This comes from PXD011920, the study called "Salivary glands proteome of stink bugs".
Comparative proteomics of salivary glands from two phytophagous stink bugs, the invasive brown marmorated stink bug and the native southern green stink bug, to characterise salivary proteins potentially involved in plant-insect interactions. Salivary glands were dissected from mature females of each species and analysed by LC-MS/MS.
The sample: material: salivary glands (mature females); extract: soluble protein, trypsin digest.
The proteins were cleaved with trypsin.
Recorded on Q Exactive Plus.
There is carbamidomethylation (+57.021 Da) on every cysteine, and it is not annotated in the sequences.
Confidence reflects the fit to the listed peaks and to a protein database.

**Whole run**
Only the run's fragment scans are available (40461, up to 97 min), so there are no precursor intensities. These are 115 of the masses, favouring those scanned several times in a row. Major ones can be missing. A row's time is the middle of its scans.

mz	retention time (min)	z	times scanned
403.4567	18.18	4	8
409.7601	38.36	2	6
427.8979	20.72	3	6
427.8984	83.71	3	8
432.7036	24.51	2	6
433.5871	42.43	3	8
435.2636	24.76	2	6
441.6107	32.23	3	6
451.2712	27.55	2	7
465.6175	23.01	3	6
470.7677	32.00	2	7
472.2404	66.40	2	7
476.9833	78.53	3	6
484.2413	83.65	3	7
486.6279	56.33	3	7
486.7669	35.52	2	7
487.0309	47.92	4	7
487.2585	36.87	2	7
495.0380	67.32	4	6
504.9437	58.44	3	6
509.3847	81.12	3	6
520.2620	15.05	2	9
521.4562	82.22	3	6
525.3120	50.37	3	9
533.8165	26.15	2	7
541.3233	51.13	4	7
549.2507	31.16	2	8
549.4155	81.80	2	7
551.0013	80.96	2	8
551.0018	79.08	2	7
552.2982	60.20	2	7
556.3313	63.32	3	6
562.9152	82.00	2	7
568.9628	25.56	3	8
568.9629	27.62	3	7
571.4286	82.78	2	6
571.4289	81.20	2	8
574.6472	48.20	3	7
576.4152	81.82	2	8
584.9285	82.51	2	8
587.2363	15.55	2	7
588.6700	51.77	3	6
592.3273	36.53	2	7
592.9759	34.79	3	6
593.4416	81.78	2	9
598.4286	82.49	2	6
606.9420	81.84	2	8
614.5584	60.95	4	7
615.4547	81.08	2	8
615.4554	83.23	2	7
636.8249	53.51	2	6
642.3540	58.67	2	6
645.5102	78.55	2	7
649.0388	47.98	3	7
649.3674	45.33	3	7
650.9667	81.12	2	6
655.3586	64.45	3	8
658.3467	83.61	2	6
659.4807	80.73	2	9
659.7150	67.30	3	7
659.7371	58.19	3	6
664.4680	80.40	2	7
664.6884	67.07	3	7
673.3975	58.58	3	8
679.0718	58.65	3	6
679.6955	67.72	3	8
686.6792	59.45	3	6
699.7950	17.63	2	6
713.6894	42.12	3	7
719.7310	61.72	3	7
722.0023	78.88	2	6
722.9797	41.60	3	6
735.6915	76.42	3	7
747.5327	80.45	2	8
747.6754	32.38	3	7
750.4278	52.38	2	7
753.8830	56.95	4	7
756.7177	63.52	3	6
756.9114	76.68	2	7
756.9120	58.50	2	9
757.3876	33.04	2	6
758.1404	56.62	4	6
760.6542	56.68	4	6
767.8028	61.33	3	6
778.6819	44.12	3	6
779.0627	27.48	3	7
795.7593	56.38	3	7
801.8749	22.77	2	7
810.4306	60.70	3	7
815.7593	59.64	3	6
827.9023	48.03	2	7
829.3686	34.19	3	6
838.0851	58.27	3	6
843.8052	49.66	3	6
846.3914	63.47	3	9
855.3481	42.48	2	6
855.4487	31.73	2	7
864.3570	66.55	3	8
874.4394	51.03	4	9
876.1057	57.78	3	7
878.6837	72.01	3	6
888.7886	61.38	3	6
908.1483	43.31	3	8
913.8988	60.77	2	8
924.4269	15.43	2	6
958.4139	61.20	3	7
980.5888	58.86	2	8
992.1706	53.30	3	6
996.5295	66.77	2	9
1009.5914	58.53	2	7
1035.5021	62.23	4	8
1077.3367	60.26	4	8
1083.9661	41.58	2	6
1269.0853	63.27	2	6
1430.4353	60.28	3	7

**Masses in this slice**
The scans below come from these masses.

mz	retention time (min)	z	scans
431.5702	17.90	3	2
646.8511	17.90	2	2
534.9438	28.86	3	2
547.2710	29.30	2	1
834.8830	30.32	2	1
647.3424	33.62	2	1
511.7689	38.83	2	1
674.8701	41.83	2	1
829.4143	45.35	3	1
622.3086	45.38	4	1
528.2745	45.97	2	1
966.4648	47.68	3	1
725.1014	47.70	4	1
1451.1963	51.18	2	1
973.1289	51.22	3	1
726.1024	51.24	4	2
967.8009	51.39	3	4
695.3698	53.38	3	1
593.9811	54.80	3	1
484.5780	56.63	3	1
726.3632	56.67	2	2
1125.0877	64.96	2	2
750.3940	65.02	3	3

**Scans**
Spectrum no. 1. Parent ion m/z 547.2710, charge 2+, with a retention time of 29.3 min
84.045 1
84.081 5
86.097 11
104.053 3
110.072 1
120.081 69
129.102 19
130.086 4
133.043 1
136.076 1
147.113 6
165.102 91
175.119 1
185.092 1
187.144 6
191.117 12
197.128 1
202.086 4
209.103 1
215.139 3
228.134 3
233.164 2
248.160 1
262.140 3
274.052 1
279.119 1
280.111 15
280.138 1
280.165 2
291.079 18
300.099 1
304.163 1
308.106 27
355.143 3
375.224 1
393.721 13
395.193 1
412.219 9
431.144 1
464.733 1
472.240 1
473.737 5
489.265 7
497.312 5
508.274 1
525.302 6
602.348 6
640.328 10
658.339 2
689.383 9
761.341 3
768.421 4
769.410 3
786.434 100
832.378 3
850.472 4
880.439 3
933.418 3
Proposed sequence: FCPSLNLDK
Chance of being right: 0.99
Close rivals: nothing close
Fragment matches: immonium K-NH3 = 84.081, immonium L/I = 86.097, immonium F = 120.081, y1-H2O = 129.102, y1-NH3 = 130.086, immonium C(cam) = 133.043, y1 = 147.113, int(PS) = 185.092, int(LN) = 228.134, y2 = 262.140, a2 = 280.111, b2 = 308.106, y3 = 375.224, y7++ = 393.721, int(PSLN) = 412.219, y8-H2O++ = 464.733, y4-NH3 = 472.240, y8++ = 473.737, y4 = 489.265, int(PSLNL) = 525.302, y5 = 602.348, int(PSLNLD) = 640.328, y6 = 689.383, y7-H2O = 768.421, y7-NH3 = 769.410, y7 = 786.434

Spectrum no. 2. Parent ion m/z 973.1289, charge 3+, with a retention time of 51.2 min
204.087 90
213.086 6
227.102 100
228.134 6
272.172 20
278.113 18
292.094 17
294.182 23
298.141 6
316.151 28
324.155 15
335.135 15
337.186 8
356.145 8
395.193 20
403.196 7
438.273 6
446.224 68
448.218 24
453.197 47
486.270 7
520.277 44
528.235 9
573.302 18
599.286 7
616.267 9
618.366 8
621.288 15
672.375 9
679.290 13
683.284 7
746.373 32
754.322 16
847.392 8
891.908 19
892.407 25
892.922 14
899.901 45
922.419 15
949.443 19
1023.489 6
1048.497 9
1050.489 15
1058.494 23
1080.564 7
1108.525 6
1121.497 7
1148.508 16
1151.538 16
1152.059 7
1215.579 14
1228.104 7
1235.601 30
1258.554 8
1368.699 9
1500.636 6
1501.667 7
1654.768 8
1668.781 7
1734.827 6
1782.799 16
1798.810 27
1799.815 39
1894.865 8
Proposed sequence: IGYNPASVAFVPISGWHGDNM[Oxidation]LEPSDK
Chance of being right: 0.90
Close rivals: nothing close
Fragment matches: int(GYN) = 335.135, y4 = 446.224, b4 = 448.218, b5-NH3 = 528.235, int(PASVAF) = 573.302, b6-NH3 = 599.286, y16++ = 899.901, y8 = 949.443, y19++ = 1058.494, y10 = 1121.497, y21++ = 1151.538, y23++ = 1235.601, y11 = 1258.554, y13 = 1501.667, y16 = 1798.810, y16 isotope = 1799.815

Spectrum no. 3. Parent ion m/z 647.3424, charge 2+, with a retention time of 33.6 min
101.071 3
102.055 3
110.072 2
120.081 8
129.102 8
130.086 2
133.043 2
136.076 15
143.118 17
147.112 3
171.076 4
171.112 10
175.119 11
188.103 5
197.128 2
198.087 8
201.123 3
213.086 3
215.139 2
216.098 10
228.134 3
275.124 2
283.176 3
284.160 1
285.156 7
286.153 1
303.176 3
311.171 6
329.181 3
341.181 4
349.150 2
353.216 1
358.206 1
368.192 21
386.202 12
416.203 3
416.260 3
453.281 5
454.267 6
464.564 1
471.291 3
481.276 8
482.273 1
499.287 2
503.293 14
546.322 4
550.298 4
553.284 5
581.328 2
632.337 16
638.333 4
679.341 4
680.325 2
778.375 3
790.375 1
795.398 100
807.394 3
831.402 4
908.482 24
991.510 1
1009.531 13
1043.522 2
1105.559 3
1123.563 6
Proposed sequence: KQEILQ[Deamidated]SYQR
Chance of being right: 0.90
Close rivals: nothing close
Fragment matches: immonium Q = 101.071, immonium E = 102.055, immonium Y = 136.076, y1 = 175.119, y2-NH3 = 286.153, y2 = 303.176, a3 = 358.206, b3-H2O = 368.192, b3 = 386.202, a4 = 471.291, b4-H2O = 481.276, b4 = 499.287, precursor-H2O++ = 638.333, y6-NH3 = 778.375, y6 = 795.398, y7 = 908.482, b8 = 991.510

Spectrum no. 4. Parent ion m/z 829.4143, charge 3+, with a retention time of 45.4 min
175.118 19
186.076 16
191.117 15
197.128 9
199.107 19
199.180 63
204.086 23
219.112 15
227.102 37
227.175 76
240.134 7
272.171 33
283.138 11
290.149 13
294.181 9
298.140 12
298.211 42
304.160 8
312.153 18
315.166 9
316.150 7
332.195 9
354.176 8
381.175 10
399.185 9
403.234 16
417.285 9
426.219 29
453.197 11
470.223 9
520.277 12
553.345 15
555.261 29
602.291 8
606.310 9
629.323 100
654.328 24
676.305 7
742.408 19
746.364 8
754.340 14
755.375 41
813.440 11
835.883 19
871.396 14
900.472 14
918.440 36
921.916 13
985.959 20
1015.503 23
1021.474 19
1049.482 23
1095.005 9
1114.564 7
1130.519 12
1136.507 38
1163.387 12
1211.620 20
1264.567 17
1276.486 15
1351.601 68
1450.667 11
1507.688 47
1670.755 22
Proposed sequence: LLAFAGATAYGVSQSMYTVEGGHR
Chance of being right: 0.90
Close rivals: nothing close
Fragment matches: y1 = 175.118, int(AF-CO) = 191.117, a2 = 199.180, int(AF) = 219.112, b2 = 227.175, int(AFA) = 290.149, b3 = 298.211, int(VSQ) = 315.166, int(LAF) = 332.195, int(LAFA) = 403.234, y4 = 426.219, y5 = 555.261, y6 = 654.328, y12++ = 676.305, y14++ = 754.340, y7 = 755.375, y15++ = 835.883, y16++ = 871.396, y8 = 918.440, y17++ = 921.916, y19++ = 985.959, y20++ = 1021.474, y9 = 1049.482, y21++ = 1095.005, y22++ = 1130.519, y10 = 1136.507, y11 = 1264.567, y12 = 1351.601, y13 = 1450.667, y14 = 1507.688, y15 = 1670.755

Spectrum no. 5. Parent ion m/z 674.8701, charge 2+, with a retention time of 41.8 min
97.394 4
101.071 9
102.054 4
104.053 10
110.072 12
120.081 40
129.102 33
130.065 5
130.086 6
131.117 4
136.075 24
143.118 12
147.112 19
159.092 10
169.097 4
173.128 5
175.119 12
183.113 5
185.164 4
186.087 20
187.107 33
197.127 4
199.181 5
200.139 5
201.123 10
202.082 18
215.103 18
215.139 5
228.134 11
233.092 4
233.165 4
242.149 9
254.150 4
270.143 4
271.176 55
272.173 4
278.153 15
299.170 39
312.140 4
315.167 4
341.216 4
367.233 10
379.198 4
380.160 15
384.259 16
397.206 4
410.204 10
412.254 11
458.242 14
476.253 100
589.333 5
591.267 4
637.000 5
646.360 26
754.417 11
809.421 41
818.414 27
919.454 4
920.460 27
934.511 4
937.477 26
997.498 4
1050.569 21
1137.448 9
Proposed sequence: AGGLLQYGIPTMK
Chance of being right: 0.99
Close rivals: nothing close
Fragment matches: a2 = 101.071, immonium M = 104.053, y1-H2O = 129.102, y1-NH3 = 130.086, immonium Y = 136.075, y1 = 147.112, b3 = 186.087, int(GGL) = 228.134, int(LQ) = 242.149, a4 = 271.176, y2 = 278.153, b4 = 299.170, y6-NH3++ = 315.167, int(GGLL) = 341.216, y3 = 379.198, a5 = 384.259, b5 = 412.254, y4-H2O = 458.242, y4 = 476.253, y5 = 589.333, y6 = 646.360, y7 = 809.421, y8-NH3 = 920.460, y8 = 937.477, y9 = 1050.569

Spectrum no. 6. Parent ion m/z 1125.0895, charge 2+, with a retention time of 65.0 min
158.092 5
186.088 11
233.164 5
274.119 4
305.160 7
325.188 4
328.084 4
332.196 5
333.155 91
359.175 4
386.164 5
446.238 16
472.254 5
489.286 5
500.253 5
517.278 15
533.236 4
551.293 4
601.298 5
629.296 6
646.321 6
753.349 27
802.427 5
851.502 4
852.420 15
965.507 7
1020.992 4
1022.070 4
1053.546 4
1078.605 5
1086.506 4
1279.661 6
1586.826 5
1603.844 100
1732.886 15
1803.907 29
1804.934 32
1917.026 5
Proposed sequence: NAFIAEPNLSNLLVSDWFAK
Chance of being right: 0.99
Close rivals: nothing close
Fragment matches: a2 = 158.092, b2 = 186.088, a3 = 305.160, int(PNL) = 325.188, int(AFI) = 332.196, b3 = 333.155, b4 = 446.238, b5-NH3 = 500.253, b5 = 517.278, y4 = 551.293, b6-NH3 = 629.296, b6 = 646.321, y6 = 753.349, y14++ = 802.427, y7 = 852.420, y8 = 965.507, y9 = 1078.605, y11 = 1279.661, y14-NH3 = 1586.826, y14 = 1603.844, y15 = 1732.886, y16 = 1803.907, y17 = 1917.026

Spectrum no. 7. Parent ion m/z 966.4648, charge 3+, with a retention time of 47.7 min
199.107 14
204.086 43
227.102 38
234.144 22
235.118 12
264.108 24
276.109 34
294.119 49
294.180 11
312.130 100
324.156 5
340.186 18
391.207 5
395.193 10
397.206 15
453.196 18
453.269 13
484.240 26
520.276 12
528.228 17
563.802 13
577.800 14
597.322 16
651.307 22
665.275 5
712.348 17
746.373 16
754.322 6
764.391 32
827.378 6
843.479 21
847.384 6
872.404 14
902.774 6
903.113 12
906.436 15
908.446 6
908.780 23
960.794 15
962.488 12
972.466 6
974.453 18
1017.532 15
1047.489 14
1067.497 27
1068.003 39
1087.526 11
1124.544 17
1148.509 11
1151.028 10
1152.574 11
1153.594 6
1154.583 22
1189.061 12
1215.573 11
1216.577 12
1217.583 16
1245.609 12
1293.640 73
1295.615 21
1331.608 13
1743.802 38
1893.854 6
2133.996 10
Proposed sequence: SSHPIEIPVGHPSEVDEIFDDISYSK
Chance of being right: 0.99
Close rivals: nothing close
Fragment matches: y3++ = 199.107, y2 = 234.144, int(HP) = 235.118, b3-H2O = 294.119, b3 = 312.130, int(PIE) = 340.186, int(PVGH) = 391.207, y3 = 397.206, int(PIEI) = 453.269, y4 = 484.240, int(PSEVD) = 528.228, b11++ = 577.800, y5 = 597.322, b6 = 651.307, y6 = 712.348, b7-H2O = 746.373, b7 = 764.391, y7 = 827.378, y15++ = 872.404, y24+++ = 908.446, precursor-NH3+++ = 960.794, b18++ = 962.488, y8 = 974.453, b10 = 1017.532, y19++ = 1067.497, y19++ isotope = 1068.003, y9 = 1087.526, b21++ = 1151.028, b11 = 1154.583, y10 = 1216.577, y10 isotope = 1217.583, y23++ = 1293.640, y11 = 1331.608, y15 = 1743.802, y19 = 2133.996

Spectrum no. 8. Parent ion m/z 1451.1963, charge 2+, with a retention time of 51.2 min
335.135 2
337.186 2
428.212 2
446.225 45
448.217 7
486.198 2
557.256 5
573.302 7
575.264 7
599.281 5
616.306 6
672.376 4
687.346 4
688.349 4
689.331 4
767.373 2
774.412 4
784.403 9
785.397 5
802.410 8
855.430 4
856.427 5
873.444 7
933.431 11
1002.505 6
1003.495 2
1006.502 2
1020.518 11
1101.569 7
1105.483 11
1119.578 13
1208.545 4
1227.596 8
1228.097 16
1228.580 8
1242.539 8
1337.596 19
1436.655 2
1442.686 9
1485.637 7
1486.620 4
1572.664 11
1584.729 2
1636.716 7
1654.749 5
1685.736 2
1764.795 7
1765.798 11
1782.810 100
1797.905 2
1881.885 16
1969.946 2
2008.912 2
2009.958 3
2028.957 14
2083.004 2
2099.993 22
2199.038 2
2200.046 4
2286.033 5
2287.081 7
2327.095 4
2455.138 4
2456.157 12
Against scan 2, this peptide measures about 15.99 Da lighter. The peaks in common include scan 2's b4 and y4. Shifted by that mass, divided by the ion's charge: that scan's y16 to 1782.810, y23++ to 1227.596.
Proposed sequence: IGYNPASVAFVPISGWHGDNMLEPSDK
Chance of being right: 0.99
Close rivals: nothing close
Fragment matches: int(GYN) = 335.135, y4-H2O = 428.212, y4 = 446.225, b4 = 448.217, y5-H2O = 557.256, int(PASVAF) = 573.302, y5 = 575.264, b6-NH3 = 599.281, b6 = 616.306, y6 = 688.349, a8 = 774.412, b8-H2O = 784.403, b8-NH3 = 785.397, b8 = 802.410, b9-H2O = 855.430, b9-NH3 = 856.427, b9 = 873.444, y8 = 933.431, b10-H2O = 1002.505, b10-NH3 = 1003.495, b10 = 1020.518, b11-H2O = 1101.569, y10 = 1105.483, b11 = 1119.578, y23++ = 1227.596, y23++ isotope = 1228.097, b23++ = 1228.580, y11 = 1242.539, precursor-NH3++ = 1442.686, y13 = 1485.637, y14 = 1572.664, y15 = 1685.736, y16-H2O = 1764.795, y16-NH3 = 1765.798, y16 = 1782.810, y17 = 1881.885, y18 = 2028.957, b20 = 2083.004, y19 = 2099.993, y20 = 2199.038, y20 isotope = 2200.046, b22 = 2327.095, b23 = 2456.157

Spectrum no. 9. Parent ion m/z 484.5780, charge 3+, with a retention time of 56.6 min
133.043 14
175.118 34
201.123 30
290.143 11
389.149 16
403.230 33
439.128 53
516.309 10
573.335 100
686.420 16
Proposed sequence: DICYDVLGLLDR
Chance of being right: 0.99
Close rivals: nothing close
Fragment matches: immonium C(cam) = 133.043, y1 = 175.118, a2 = 201.123, y2 = 290.143, b3 = 389.149, y3 = 403.230, int(CYD) = 439.128, y4 = 516.309, y5 = 573.335, y6 = 686.420

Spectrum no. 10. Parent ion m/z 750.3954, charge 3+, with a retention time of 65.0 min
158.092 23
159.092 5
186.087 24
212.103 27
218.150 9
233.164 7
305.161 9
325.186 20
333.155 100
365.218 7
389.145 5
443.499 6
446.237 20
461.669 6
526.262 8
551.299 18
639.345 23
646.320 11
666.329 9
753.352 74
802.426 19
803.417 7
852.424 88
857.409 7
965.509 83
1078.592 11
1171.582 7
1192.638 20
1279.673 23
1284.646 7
Same neutral mass as scan 6, in a different charge state and at about the same time. The peaks in common include scan 6's b6, y4, y6, y7, y8, y9, y11 and y14++.
Proposed sequence: NAFIAEPNLSNLLVSDWFAK
Chance of being right: 0.99
Close rivals: nothing close
Fragment matches: a2 = 158.092, immonium W = 159.092, b2 = 186.087, int(PN) = 212.103, y2 = 218.150, a3 = 305.161, int(PNL) = 325.186, b3 = 333.155, y3 = 365.218, int(SDW) = 389.145, b4 = 446.237, int(PNLSN) = 526.262, y4 = 551.299, int(PNLSNL) = 639.345, b6 = 646.320, y5 = 666.329, y6 = 753.352, y14++ = 802.426, y7 = 852.424, b8 = 857.409, y8 = 965.509, y9 = 1078.592, b11 = 1171.582, y10 = 1192.638, y11 = 1279.673, b12 = 1284.646

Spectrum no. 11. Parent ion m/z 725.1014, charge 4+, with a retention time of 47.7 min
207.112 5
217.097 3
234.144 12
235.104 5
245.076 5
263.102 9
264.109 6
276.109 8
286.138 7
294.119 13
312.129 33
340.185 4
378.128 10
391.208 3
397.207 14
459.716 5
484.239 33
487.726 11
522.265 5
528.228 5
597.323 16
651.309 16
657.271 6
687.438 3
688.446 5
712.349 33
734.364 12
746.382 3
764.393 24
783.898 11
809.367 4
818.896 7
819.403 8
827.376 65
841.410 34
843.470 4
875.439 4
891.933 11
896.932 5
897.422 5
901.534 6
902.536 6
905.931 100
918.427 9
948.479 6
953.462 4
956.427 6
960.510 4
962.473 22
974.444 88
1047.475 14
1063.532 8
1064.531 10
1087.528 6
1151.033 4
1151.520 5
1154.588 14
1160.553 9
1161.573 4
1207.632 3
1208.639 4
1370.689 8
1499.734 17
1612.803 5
The same neutral mass as scan 7, at another charge and at about the same time. The peaks in common include scan 7's y2, y3, y4, y5, y6, y7, y8 and y9.
Proposed sequence: SSHPIEIPVGHPSEVDEIFDDISYSK
Chance of being right: 0.99
Close rivals: nothing close
Fragment matches: y2 = 234.144, int(DE) = 245.076, int(FD) = 263.102, b3-H2O = 294.119, b3 = 312.129, int(PIE) = 340.185, int(FDD) = 378.128, int(PVGH) = 391.208, y3 = 397.207, y4 = 484.239, y8++ = 487.726, b5 = 522.265, int(PSEVD) = 528.228, y5 = 597.323, b6 = 651.309, int(PSEVDE) = 657.271, y6 = 712.349, b14++ = 734.364, b7-H2O = 746.382, b7 = 764.393, b15++ = 783.898, y7-H2O = 809.367, y7 = 827.376, b16++ = 841.410, b17-H2O++ = 896.932, b17++ = 905.931, b18-H2O++ = 953.462, y8-H2O = 956.427, b9 = 960.510, b18++ = 962.473, y8 = 974.444, y9 = 1087.528, b21++ = 1151.033, b11 = 1154.588

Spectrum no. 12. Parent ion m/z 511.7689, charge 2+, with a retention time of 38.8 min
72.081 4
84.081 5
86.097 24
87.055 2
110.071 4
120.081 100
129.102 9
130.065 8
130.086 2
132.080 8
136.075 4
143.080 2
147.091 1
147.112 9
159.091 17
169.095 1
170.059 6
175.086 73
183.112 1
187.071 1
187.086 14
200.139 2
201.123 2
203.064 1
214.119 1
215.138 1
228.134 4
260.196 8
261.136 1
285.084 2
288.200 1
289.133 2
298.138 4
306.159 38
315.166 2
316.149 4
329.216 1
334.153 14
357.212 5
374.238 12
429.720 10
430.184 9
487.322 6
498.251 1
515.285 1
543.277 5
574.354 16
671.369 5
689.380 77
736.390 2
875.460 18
Proposed sequence: FWDSLNLK
Chance of being right: 0.99
Close rivals: nothing close
Fragment matches: immonium K-NH3 = 84.081, immonium L/I = 86.097, immonium N = 87.055, immonium F = 120.081, y1-H2O = 129.102, y1-NH3 = 130.086, y1 = 147.112, immonium W = 159.091, int(SL-H2O) = 183.112, int(LN-CO) = 200.139, int(SL) = 201.123, int(DS) = 203.064, int(LN) = 228.134, y2 = 260.196, int(DSL-H2O) = 298.138, a2 = 306.159, int(SLN) = 315.166, int(DSL) = 316.149, b2 = 334.153, y3-NH3 = 357.212, y3 = 374.238, y7-NH3++ = 429.720, y4 = 487.322, y5 = 574.354, y6-H2O = 671.369, y6 = 689.380, y7 = 875.460

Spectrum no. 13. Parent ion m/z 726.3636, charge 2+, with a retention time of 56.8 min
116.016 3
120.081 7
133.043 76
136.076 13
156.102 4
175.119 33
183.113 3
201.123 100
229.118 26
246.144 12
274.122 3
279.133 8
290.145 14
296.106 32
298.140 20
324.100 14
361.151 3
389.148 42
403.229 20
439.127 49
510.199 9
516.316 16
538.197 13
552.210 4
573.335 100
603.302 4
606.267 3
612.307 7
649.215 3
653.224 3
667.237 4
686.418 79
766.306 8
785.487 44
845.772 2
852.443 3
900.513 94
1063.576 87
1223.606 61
Same neutral mass as scan 9, at another charge and at about the same time. Shared peaks include that scan's b3, y1, y2, y3, y4, y5 and y6.
Proposed sequence: DICYDVLGLLDR
Chance of being right: 0.99
Close rivals: nothing close
Fragment matches: immonium C(cam) = 133.043, immonium Y = 136.076, y1 = 175.119, a2 = 201.123, b2 = 229.118, int(IC) = 274.122, y2 = 290.145, int(CY-CO) = 296.106, int(CY) = 324.100, a3 = 361.151, b3 = 389.148, y3 = 403.229, int(CYD) = 439.127, y4 = 516.316, int(CYDV) = 538.197, b4 = 552.210, y5 = 573.335, y10-H2O++ = 603.302, y10++ = 612.307, b5 = 667.237, y6 = 686.418, b6 = 766.306, y7 = 785.487, y8 = 900.513, y9 = 1063.576, y10 = 1223.606

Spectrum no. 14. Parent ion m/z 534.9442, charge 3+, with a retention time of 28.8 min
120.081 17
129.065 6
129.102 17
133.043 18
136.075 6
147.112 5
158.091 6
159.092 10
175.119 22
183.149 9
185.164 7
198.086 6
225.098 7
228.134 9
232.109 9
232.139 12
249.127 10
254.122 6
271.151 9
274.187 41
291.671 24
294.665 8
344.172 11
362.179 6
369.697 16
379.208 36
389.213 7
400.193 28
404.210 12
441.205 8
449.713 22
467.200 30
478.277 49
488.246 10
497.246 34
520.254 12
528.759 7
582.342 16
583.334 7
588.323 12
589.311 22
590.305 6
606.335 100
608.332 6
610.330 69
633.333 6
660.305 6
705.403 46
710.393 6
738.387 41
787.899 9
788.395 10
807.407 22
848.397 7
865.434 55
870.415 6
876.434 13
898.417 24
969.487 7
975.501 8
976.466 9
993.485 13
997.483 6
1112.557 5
Proposed sequence: NREPIQCVQVFGR
Chance of being right: 0.99
Close rivals: nothing close
Fragment matches: immonium F = 120.081, immonium C(cam) = 133.043, y1-NH3 = 158.091, y1 = 175.119, int(VQ) = 228.134, y2 = 232.139, b4++ = 249.127, b2-NH3 = 254.122, b2 = 271.151, y3-NH3 = 362.179, b6++ = 369.697, y3 = 379.208, b3 = 400.193, b7++ = 449.713, y4 = 478.277, b4 = 497.246, y5-NH3 = 589.311, y5 = 606.335, b5 = 610.330, y6 = 705.403, a6 = 710.393, b6 = 738.387, y7 = 865.434, b7 = 898.417, a8 = 969.487, y8-NH3 = 976.466, y8 = 993.485, b8 = 997.483

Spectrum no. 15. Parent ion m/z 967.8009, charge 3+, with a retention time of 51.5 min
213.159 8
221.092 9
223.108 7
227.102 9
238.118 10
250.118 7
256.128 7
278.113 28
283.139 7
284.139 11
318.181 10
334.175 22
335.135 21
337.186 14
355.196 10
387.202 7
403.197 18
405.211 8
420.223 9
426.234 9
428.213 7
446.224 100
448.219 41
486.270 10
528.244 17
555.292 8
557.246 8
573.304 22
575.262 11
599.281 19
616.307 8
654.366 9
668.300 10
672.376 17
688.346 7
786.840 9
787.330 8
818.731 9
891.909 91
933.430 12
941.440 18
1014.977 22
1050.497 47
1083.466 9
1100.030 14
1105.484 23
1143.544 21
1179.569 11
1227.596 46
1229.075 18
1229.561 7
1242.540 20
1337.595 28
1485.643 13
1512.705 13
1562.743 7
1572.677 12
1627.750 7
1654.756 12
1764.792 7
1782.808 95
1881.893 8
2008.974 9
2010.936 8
The same neutral mass as scan 8, in a different charge state and at about the same time. Shared peaks include scan 8's y8, y10, y11, y13, y14, y16, y17 and y23++.
Proposed sequence: IGYNPASVAFVPISGWHGDNMLEPSDK
Chance of being right: 0.99
Close rivals: nothing close
Fragment matches: int(GY) = 221.092, int(EP) = 227.102, int(PAS-H2O) = 238.118, int(YN-CO) = 250.118, int(PAS) = 256.128, int(YN) = 278.113, int(NPA) = 283.139, int(VAF) = 318.181, b3 = 334.175, int(GYN) = 335.135, int(PASV) = 355.196, int(SVAF) = 405.211, a4 = 420.223, int(PASVA) = 426.234, y4-H2O = 428.213, y4 = 446.224, b4 = 448.219, b5-NH3 = 528.244, int(PASVAF) = 573.304, y5 = 575.262, b6-NH3 = 599.281, b6 = 616.307, y6 = 688.346, y14++ = 786.840, y16++ = 891.909, y8 = 933.430, y17++ = 941.440, y18++ = 1014.977, y19++ = 1050.497, y20++ = 1100.030, y10 = 1105.484, y21++ = 1143.544, y23++ = 1227.596, y11 = 1242.540, y13 = 1485.643, y14 = 1572.677, y16-H2O = 1764.792, y16 = 1782.808, y17 = 1881.893, y18-H2O = 2010.936

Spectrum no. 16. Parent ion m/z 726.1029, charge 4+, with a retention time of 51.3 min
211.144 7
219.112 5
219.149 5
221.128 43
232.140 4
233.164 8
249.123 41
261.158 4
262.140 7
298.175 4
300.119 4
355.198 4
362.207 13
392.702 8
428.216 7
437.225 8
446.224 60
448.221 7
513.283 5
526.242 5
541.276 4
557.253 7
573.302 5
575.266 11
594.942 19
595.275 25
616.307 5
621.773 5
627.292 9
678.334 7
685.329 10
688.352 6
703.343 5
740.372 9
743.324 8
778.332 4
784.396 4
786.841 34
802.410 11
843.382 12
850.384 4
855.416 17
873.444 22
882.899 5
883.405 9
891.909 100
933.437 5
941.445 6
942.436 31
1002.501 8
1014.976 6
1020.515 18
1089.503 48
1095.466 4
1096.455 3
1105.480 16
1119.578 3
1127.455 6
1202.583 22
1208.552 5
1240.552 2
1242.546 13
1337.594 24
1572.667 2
The same neutral mass as scan 15, in a different charge state and at about the same time. Recurring here: scan 15's y8, y10, y11, y14, y14++, y16++, y17++ and y18++.
Proposed sequence: IGYNPASVAFVPISGWHGDNMLEPSDK
Chance of being right: 0.99
Close rivals: nothing close
Fragment matches: int(PI) = 211.144, int(AF) = 219.112, y2 = 262.140, int(PIS) = 298.175, int(PSD) = 300.119, int(PASV) = 355.198, y4-H2O = 428.216, y4 = 446.224, b4 = 448.221, int(PISGW) = 541.276, y5-H2O = 557.253, int(PASVAF) = 573.302, y5 = 575.266, y16+++ = 594.942, y16+++ isotope = 595.275, b6 = 616.307, y11++ = 621.773, int(PISGWH) = 678.334, b7-H2O = 685.329, y6 = 688.352, b7 = 703.343, y13++ = 743.324, y14-NH3++ = 778.332, b8-H2O = 784.396, y14++ = 786.841, b8 = 802.410, y15++ = 843.382, b9 = 873.444, y16-H2O++ = 882.899, y16-NH3++ = 883.405, y16++ = 891.909, y8 = 933.437, y17++ = 941.445, b10-H2O = 1002.501, y18++ = 1014.976, b10 = 1020.515, y10 = 1105.480, b11 = 1119.578, y11 = 1242.546, y14 = 1572.667

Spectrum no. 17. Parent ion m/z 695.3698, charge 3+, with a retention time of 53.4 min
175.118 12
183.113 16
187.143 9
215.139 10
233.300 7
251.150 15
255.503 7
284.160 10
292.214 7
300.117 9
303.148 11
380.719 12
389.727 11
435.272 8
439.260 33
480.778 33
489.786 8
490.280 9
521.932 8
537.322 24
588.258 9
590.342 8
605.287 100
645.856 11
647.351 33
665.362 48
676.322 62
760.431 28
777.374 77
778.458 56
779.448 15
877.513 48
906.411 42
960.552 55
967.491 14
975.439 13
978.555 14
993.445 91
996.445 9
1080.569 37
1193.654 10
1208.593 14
Proposed sequence: HLALETIVTLSETAPAMMR
Chance of being right: 0.99
Close rivals: nothing close
Fragment matches: y1 = 175.118, int(TI-CO) = 187.143, int(TI) = 215.139, b2 = 251.150, y5++ = 303.148, b7-H2O++ = 380.719, b7++ = 389.727, b4 = 435.272, b8++ = 439.260, b9-H2O++ = 480.778, b9++ = 489.786, b10-H2O++ = 537.322, y5-NH3 = 588.258, y5 = 605.287, b6-H2O = 647.351, b6 = 665.362, y6 = 676.322, b7-H2O = 760.431, y7 = 777.374, b8 = 877.513, y8 = 906.411, b9-H2O = 960.552, y9-H2O = 975.439, b9 = 978.555, y9 = 993.445

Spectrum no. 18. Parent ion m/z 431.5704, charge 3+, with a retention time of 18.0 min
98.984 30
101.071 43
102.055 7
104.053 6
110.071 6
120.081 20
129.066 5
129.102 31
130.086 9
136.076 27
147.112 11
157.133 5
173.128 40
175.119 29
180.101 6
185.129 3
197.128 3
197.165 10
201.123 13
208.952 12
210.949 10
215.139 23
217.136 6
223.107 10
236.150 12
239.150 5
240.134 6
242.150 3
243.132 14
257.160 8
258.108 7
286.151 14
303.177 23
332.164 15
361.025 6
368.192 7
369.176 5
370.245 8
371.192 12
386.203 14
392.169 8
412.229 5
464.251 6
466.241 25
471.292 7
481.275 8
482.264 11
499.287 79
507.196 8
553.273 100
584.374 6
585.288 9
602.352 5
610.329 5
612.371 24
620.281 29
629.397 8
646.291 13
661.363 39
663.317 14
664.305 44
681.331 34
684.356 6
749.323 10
Compared with scan 3, this peptide measures about 0.98 Da lighter. Shared peaks include that scan's b3, b4, y1 and y2.
Proposed sequence: KQEILQSYQR
Chance of being right: 0.99
Close rivals: nothing close
Fragment matches: immonium Q = 101.071, immonium E = 102.055, b2-H2O++ = 120.081, immonium Y = 136.076, y1 = 175.119, int(EI-CO) = 215.139, b2-H2O = 239.150, b2-NH3 = 240.134, int(LQ) = 242.150, int(EI) = 243.132, b2 = 257.160, int(QE) = 258.108, y2-NH3 = 286.151, y2 = 303.177, y5-H2O++ = 332.164, b3-H2O = 368.192, b3-NH3 = 369.176, int(QEI) = 371.192, b3 = 386.203, y3 = 466.241, a4 = 471.292, b4-H2O = 481.275, b4-NH3 = 482.264, b4 = 499.287, y4 = 553.273, a5 = 584.374, b5 = 612.371, y5-H2O = 663.317, y5-NH3 = 664.305, y5 = 681.331

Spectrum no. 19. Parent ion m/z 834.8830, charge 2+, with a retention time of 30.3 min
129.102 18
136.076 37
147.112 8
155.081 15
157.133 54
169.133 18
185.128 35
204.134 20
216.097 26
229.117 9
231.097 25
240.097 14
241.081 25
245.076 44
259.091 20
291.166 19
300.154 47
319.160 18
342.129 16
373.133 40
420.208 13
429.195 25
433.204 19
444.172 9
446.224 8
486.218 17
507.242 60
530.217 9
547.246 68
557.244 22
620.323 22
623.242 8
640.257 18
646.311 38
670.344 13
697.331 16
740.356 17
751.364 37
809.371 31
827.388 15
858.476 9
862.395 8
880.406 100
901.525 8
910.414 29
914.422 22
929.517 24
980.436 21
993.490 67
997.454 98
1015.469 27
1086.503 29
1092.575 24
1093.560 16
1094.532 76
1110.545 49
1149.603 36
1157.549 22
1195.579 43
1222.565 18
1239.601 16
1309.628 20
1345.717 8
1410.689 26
Proposed sequence: EETNTTIEMLSEGSK
Chance of being right: 0.99
Close rivals: nothing close
Fragment matches: y1-H2O = 129.102, y1 = 147.112, a2 = 231.097, b2-H2O = 241.081, b2 = 259.091, y3 = 291.166, b3-H2O = 342.129, y4 = 420.208, y5 = 507.242, y6 = 620.323, y12-H2O++ = 646.311, y13-NH3++ = 697.331, y7 = 751.364, y8-H2O = 862.395, y8 = 880.406, y9 = 993.490, y10 = 1094.532, y11 = 1195.579, y12 = 1309.628

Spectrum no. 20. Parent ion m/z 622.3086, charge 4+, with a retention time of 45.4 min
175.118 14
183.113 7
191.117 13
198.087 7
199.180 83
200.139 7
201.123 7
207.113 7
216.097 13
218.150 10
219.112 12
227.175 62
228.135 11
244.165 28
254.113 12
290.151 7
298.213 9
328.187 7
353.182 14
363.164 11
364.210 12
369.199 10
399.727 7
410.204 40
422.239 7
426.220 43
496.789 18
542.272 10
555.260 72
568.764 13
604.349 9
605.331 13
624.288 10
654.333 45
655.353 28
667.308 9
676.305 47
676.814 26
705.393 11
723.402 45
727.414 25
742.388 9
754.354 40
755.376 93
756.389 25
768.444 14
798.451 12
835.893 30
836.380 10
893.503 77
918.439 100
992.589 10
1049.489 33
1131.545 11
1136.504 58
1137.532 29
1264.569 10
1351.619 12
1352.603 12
The same neutral mass as scan 4, at another charge and at about the same time. Shared peaks include that scan's y8, y9, y10, y11, y12, y12++, y14++ and y15++.
Proposed sequence: LLAFAGATAYGVSQSMYTVEGGHR
Chance of being right: 0.99
Close rivals: nothing close
Fragment matches: y1 = 175.118, int(TV-H2O) = 183.113, int(AF-CO) = 191.117, int(SQ-H2O) = 198.087, a2 = 199.180, int(TV) = 201.123, int(SQ) = 216.097, int(AF) = 219.112, b2 = 227.175, int(AFA) = 290.151, b3 = 298.213, y3 = 369.199, y4 = 426.220, y5 = 555.260, y10++ = 568.764, y11-NH3++ = 624.288, y6 = 654.333, y12-H2O++ = 667.308, y12++ = 676.305, b8-H2O = 727.414, y14++ = 754.354, y7 = 755.376, b9-H2O = 798.451, y15++ = 835.893, y8 = 918.439, y9 = 1049.489, y10 = 1136.504, y11 = 1264.569, y12 = 1351.619

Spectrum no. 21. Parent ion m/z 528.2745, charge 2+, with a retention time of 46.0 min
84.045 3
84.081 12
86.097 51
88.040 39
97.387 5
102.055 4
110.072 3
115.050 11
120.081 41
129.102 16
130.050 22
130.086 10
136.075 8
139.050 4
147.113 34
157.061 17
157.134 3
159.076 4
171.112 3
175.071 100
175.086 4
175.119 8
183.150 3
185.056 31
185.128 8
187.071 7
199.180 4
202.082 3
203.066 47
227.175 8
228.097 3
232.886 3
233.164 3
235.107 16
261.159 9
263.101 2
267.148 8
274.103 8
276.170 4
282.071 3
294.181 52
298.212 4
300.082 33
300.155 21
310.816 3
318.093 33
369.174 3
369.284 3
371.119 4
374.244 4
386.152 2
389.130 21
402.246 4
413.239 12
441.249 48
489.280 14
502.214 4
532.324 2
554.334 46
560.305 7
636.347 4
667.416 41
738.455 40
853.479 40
Proposed sequence: DSDALLFFK
Chance of being right: 0.99
Close rivals: nothing close
Fragment matches: immonium K-NH3 = 84.081, immonium L/I = 86.097, a1 = 88.040, immonium F = 120.081, y1-H2O = 129.102, y1-NH3 = 130.086, y1 = 147.113, int(AL-CO) = 157.134, int(DA-CO) = 159.076, a2 = 175.071, b2-H2O = 185.056, int(AL) = 185.128, int(DA) = 187.071, int(LL-CO) = 199.180, b2 = 203.066, int(LL) = 227.175, int(LF-CO) = 233.164, int(LF) = 261.159, int(SDA) = 274.103, y2-H2O = 276.170, y2 = 294.181, int(ALL) = 298.212, b3-H2O = 300.082, int(DAL) = 300.155, b3 = 318.093, b4-H2O = 371.119, int(LLF) = 374.244, b4 = 389.130, int(DALL) = 413.239, y3 = 441.249, b5 = 502.214, y4 = 554.334, y5 = 667.416, y6 = 738.455, y7 = 853.479

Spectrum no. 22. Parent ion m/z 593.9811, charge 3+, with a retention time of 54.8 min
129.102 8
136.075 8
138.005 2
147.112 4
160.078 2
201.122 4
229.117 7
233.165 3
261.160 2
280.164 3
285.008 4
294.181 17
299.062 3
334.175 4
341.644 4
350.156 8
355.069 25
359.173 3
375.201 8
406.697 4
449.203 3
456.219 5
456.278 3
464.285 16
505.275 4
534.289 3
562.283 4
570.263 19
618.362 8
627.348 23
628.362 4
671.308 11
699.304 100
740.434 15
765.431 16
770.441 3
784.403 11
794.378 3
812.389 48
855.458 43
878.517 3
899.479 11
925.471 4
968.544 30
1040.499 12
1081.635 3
Proposed sequence: RPSDNELLDLYGLFK
Chance of being right: 0.99
Close rivals: nothing close
Fragment matches: y1-H2O = 129.102, immonium Y = 136.075, y1 = 147.112, int(LD-CO) = 201.122, int(LD) = 229.117, int(LF-CO) = 233.165, int(LF) = 261.160, y2 = 294.181, int(LYG) = 334.175, b6-NH3++ = 341.644, b6++ = 350.156, b7++ = 406.697, int(DLYG) = 449.203, b4 = 456.219, y4 = 464.285, b5 = 570.263, y5 = 627.348, a6 = 671.308, b6 = 699.304, y6 = 740.434, b7-H2O = 794.378, b7 = 812.389, y7 = 855.458, b8 = 925.471, y8 = 968.544, b9 = 1040.499, y9 = 1081.635

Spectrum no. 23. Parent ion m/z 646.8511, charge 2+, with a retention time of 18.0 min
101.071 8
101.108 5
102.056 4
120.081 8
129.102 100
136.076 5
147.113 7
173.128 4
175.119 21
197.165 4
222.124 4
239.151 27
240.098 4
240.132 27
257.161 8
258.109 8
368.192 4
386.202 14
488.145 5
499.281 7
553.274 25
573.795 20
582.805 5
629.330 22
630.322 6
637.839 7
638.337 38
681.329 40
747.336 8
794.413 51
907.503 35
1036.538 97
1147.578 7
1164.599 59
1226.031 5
Same neutral mass as scan 18, at another charge and at about the same time. Recurring here: scan 18's b2, b3, b4, y1, y4 and y5.
Proposed sequence: KQEILQSYQR
Chance of being right: 0.99
Close rivals: nothing close
Fragment matches: immonium Q = 101.071, a1 = 101.108, immonium E = 102.056, immonium Y = 136.076, y1 = 175.119, b2-H2O = 239.151, int(QE-H2O) = 240.098, b2-NH3 = 240.132, b2 = 257.161, int(QE) = 258.109, b3-H2O = 368.192, b3 = 386.202, b4 = 499.281, y4 = 553.274, y9-H2O++ = 573.795, y9++ = 582.805, precursor-H2O++ = 637.839, precursor-NH3++ = 638.337, y5 = 681.329, y6 = 794.413, y7 = 907.503, y8 = 1036.538, y9-NH3 = 1147.578, y9 = 1164.599

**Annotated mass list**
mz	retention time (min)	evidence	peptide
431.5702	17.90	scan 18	KQEILQSYQR
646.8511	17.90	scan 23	KQEILQSYQR
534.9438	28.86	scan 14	NREPIQCVQVFGR
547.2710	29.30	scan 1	FCPSLNLDK
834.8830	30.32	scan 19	EETNTTIEMLSEGSK
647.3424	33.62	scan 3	KQEILQ[Deamidated]SYQR
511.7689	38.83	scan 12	FWDSLNLK
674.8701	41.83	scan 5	AGGLLQYGIPTMK
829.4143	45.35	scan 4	LLAFAGATAYGVSQSMYTVEGGHR
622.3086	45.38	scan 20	LLAFAGATAYGVSQSMYTVEGGHR
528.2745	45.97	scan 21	DSDALLFFK
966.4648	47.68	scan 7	SSHPIEIPVGHPSEVDEIFDDISYSK
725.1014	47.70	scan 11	SSHPIEIPVGHPSEVDEIFDDISYSK
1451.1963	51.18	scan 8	IGYNPASVAFVPISGWHGDNMLEPSDK
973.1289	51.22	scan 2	IGYNPASVAFVPISGWHGDNM[Oxidation]LEPSDK
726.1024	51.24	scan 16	IGYNPASVAFVPISGWHGDNMLEPSDK
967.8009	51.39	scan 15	IGYNPASVAFVPISGWHGDNMLEPSDK
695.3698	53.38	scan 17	HLALETIVTLSETAPAMMR
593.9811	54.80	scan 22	RPSDNELLDLYGLFK
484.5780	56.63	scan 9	DICYDVLGLLDR
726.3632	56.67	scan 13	DICYDVLGLLDR
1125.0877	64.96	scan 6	NAFIAEPNLSNLLVSDWFAK
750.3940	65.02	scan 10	NAFIAEPNLSNLLVSDWFAK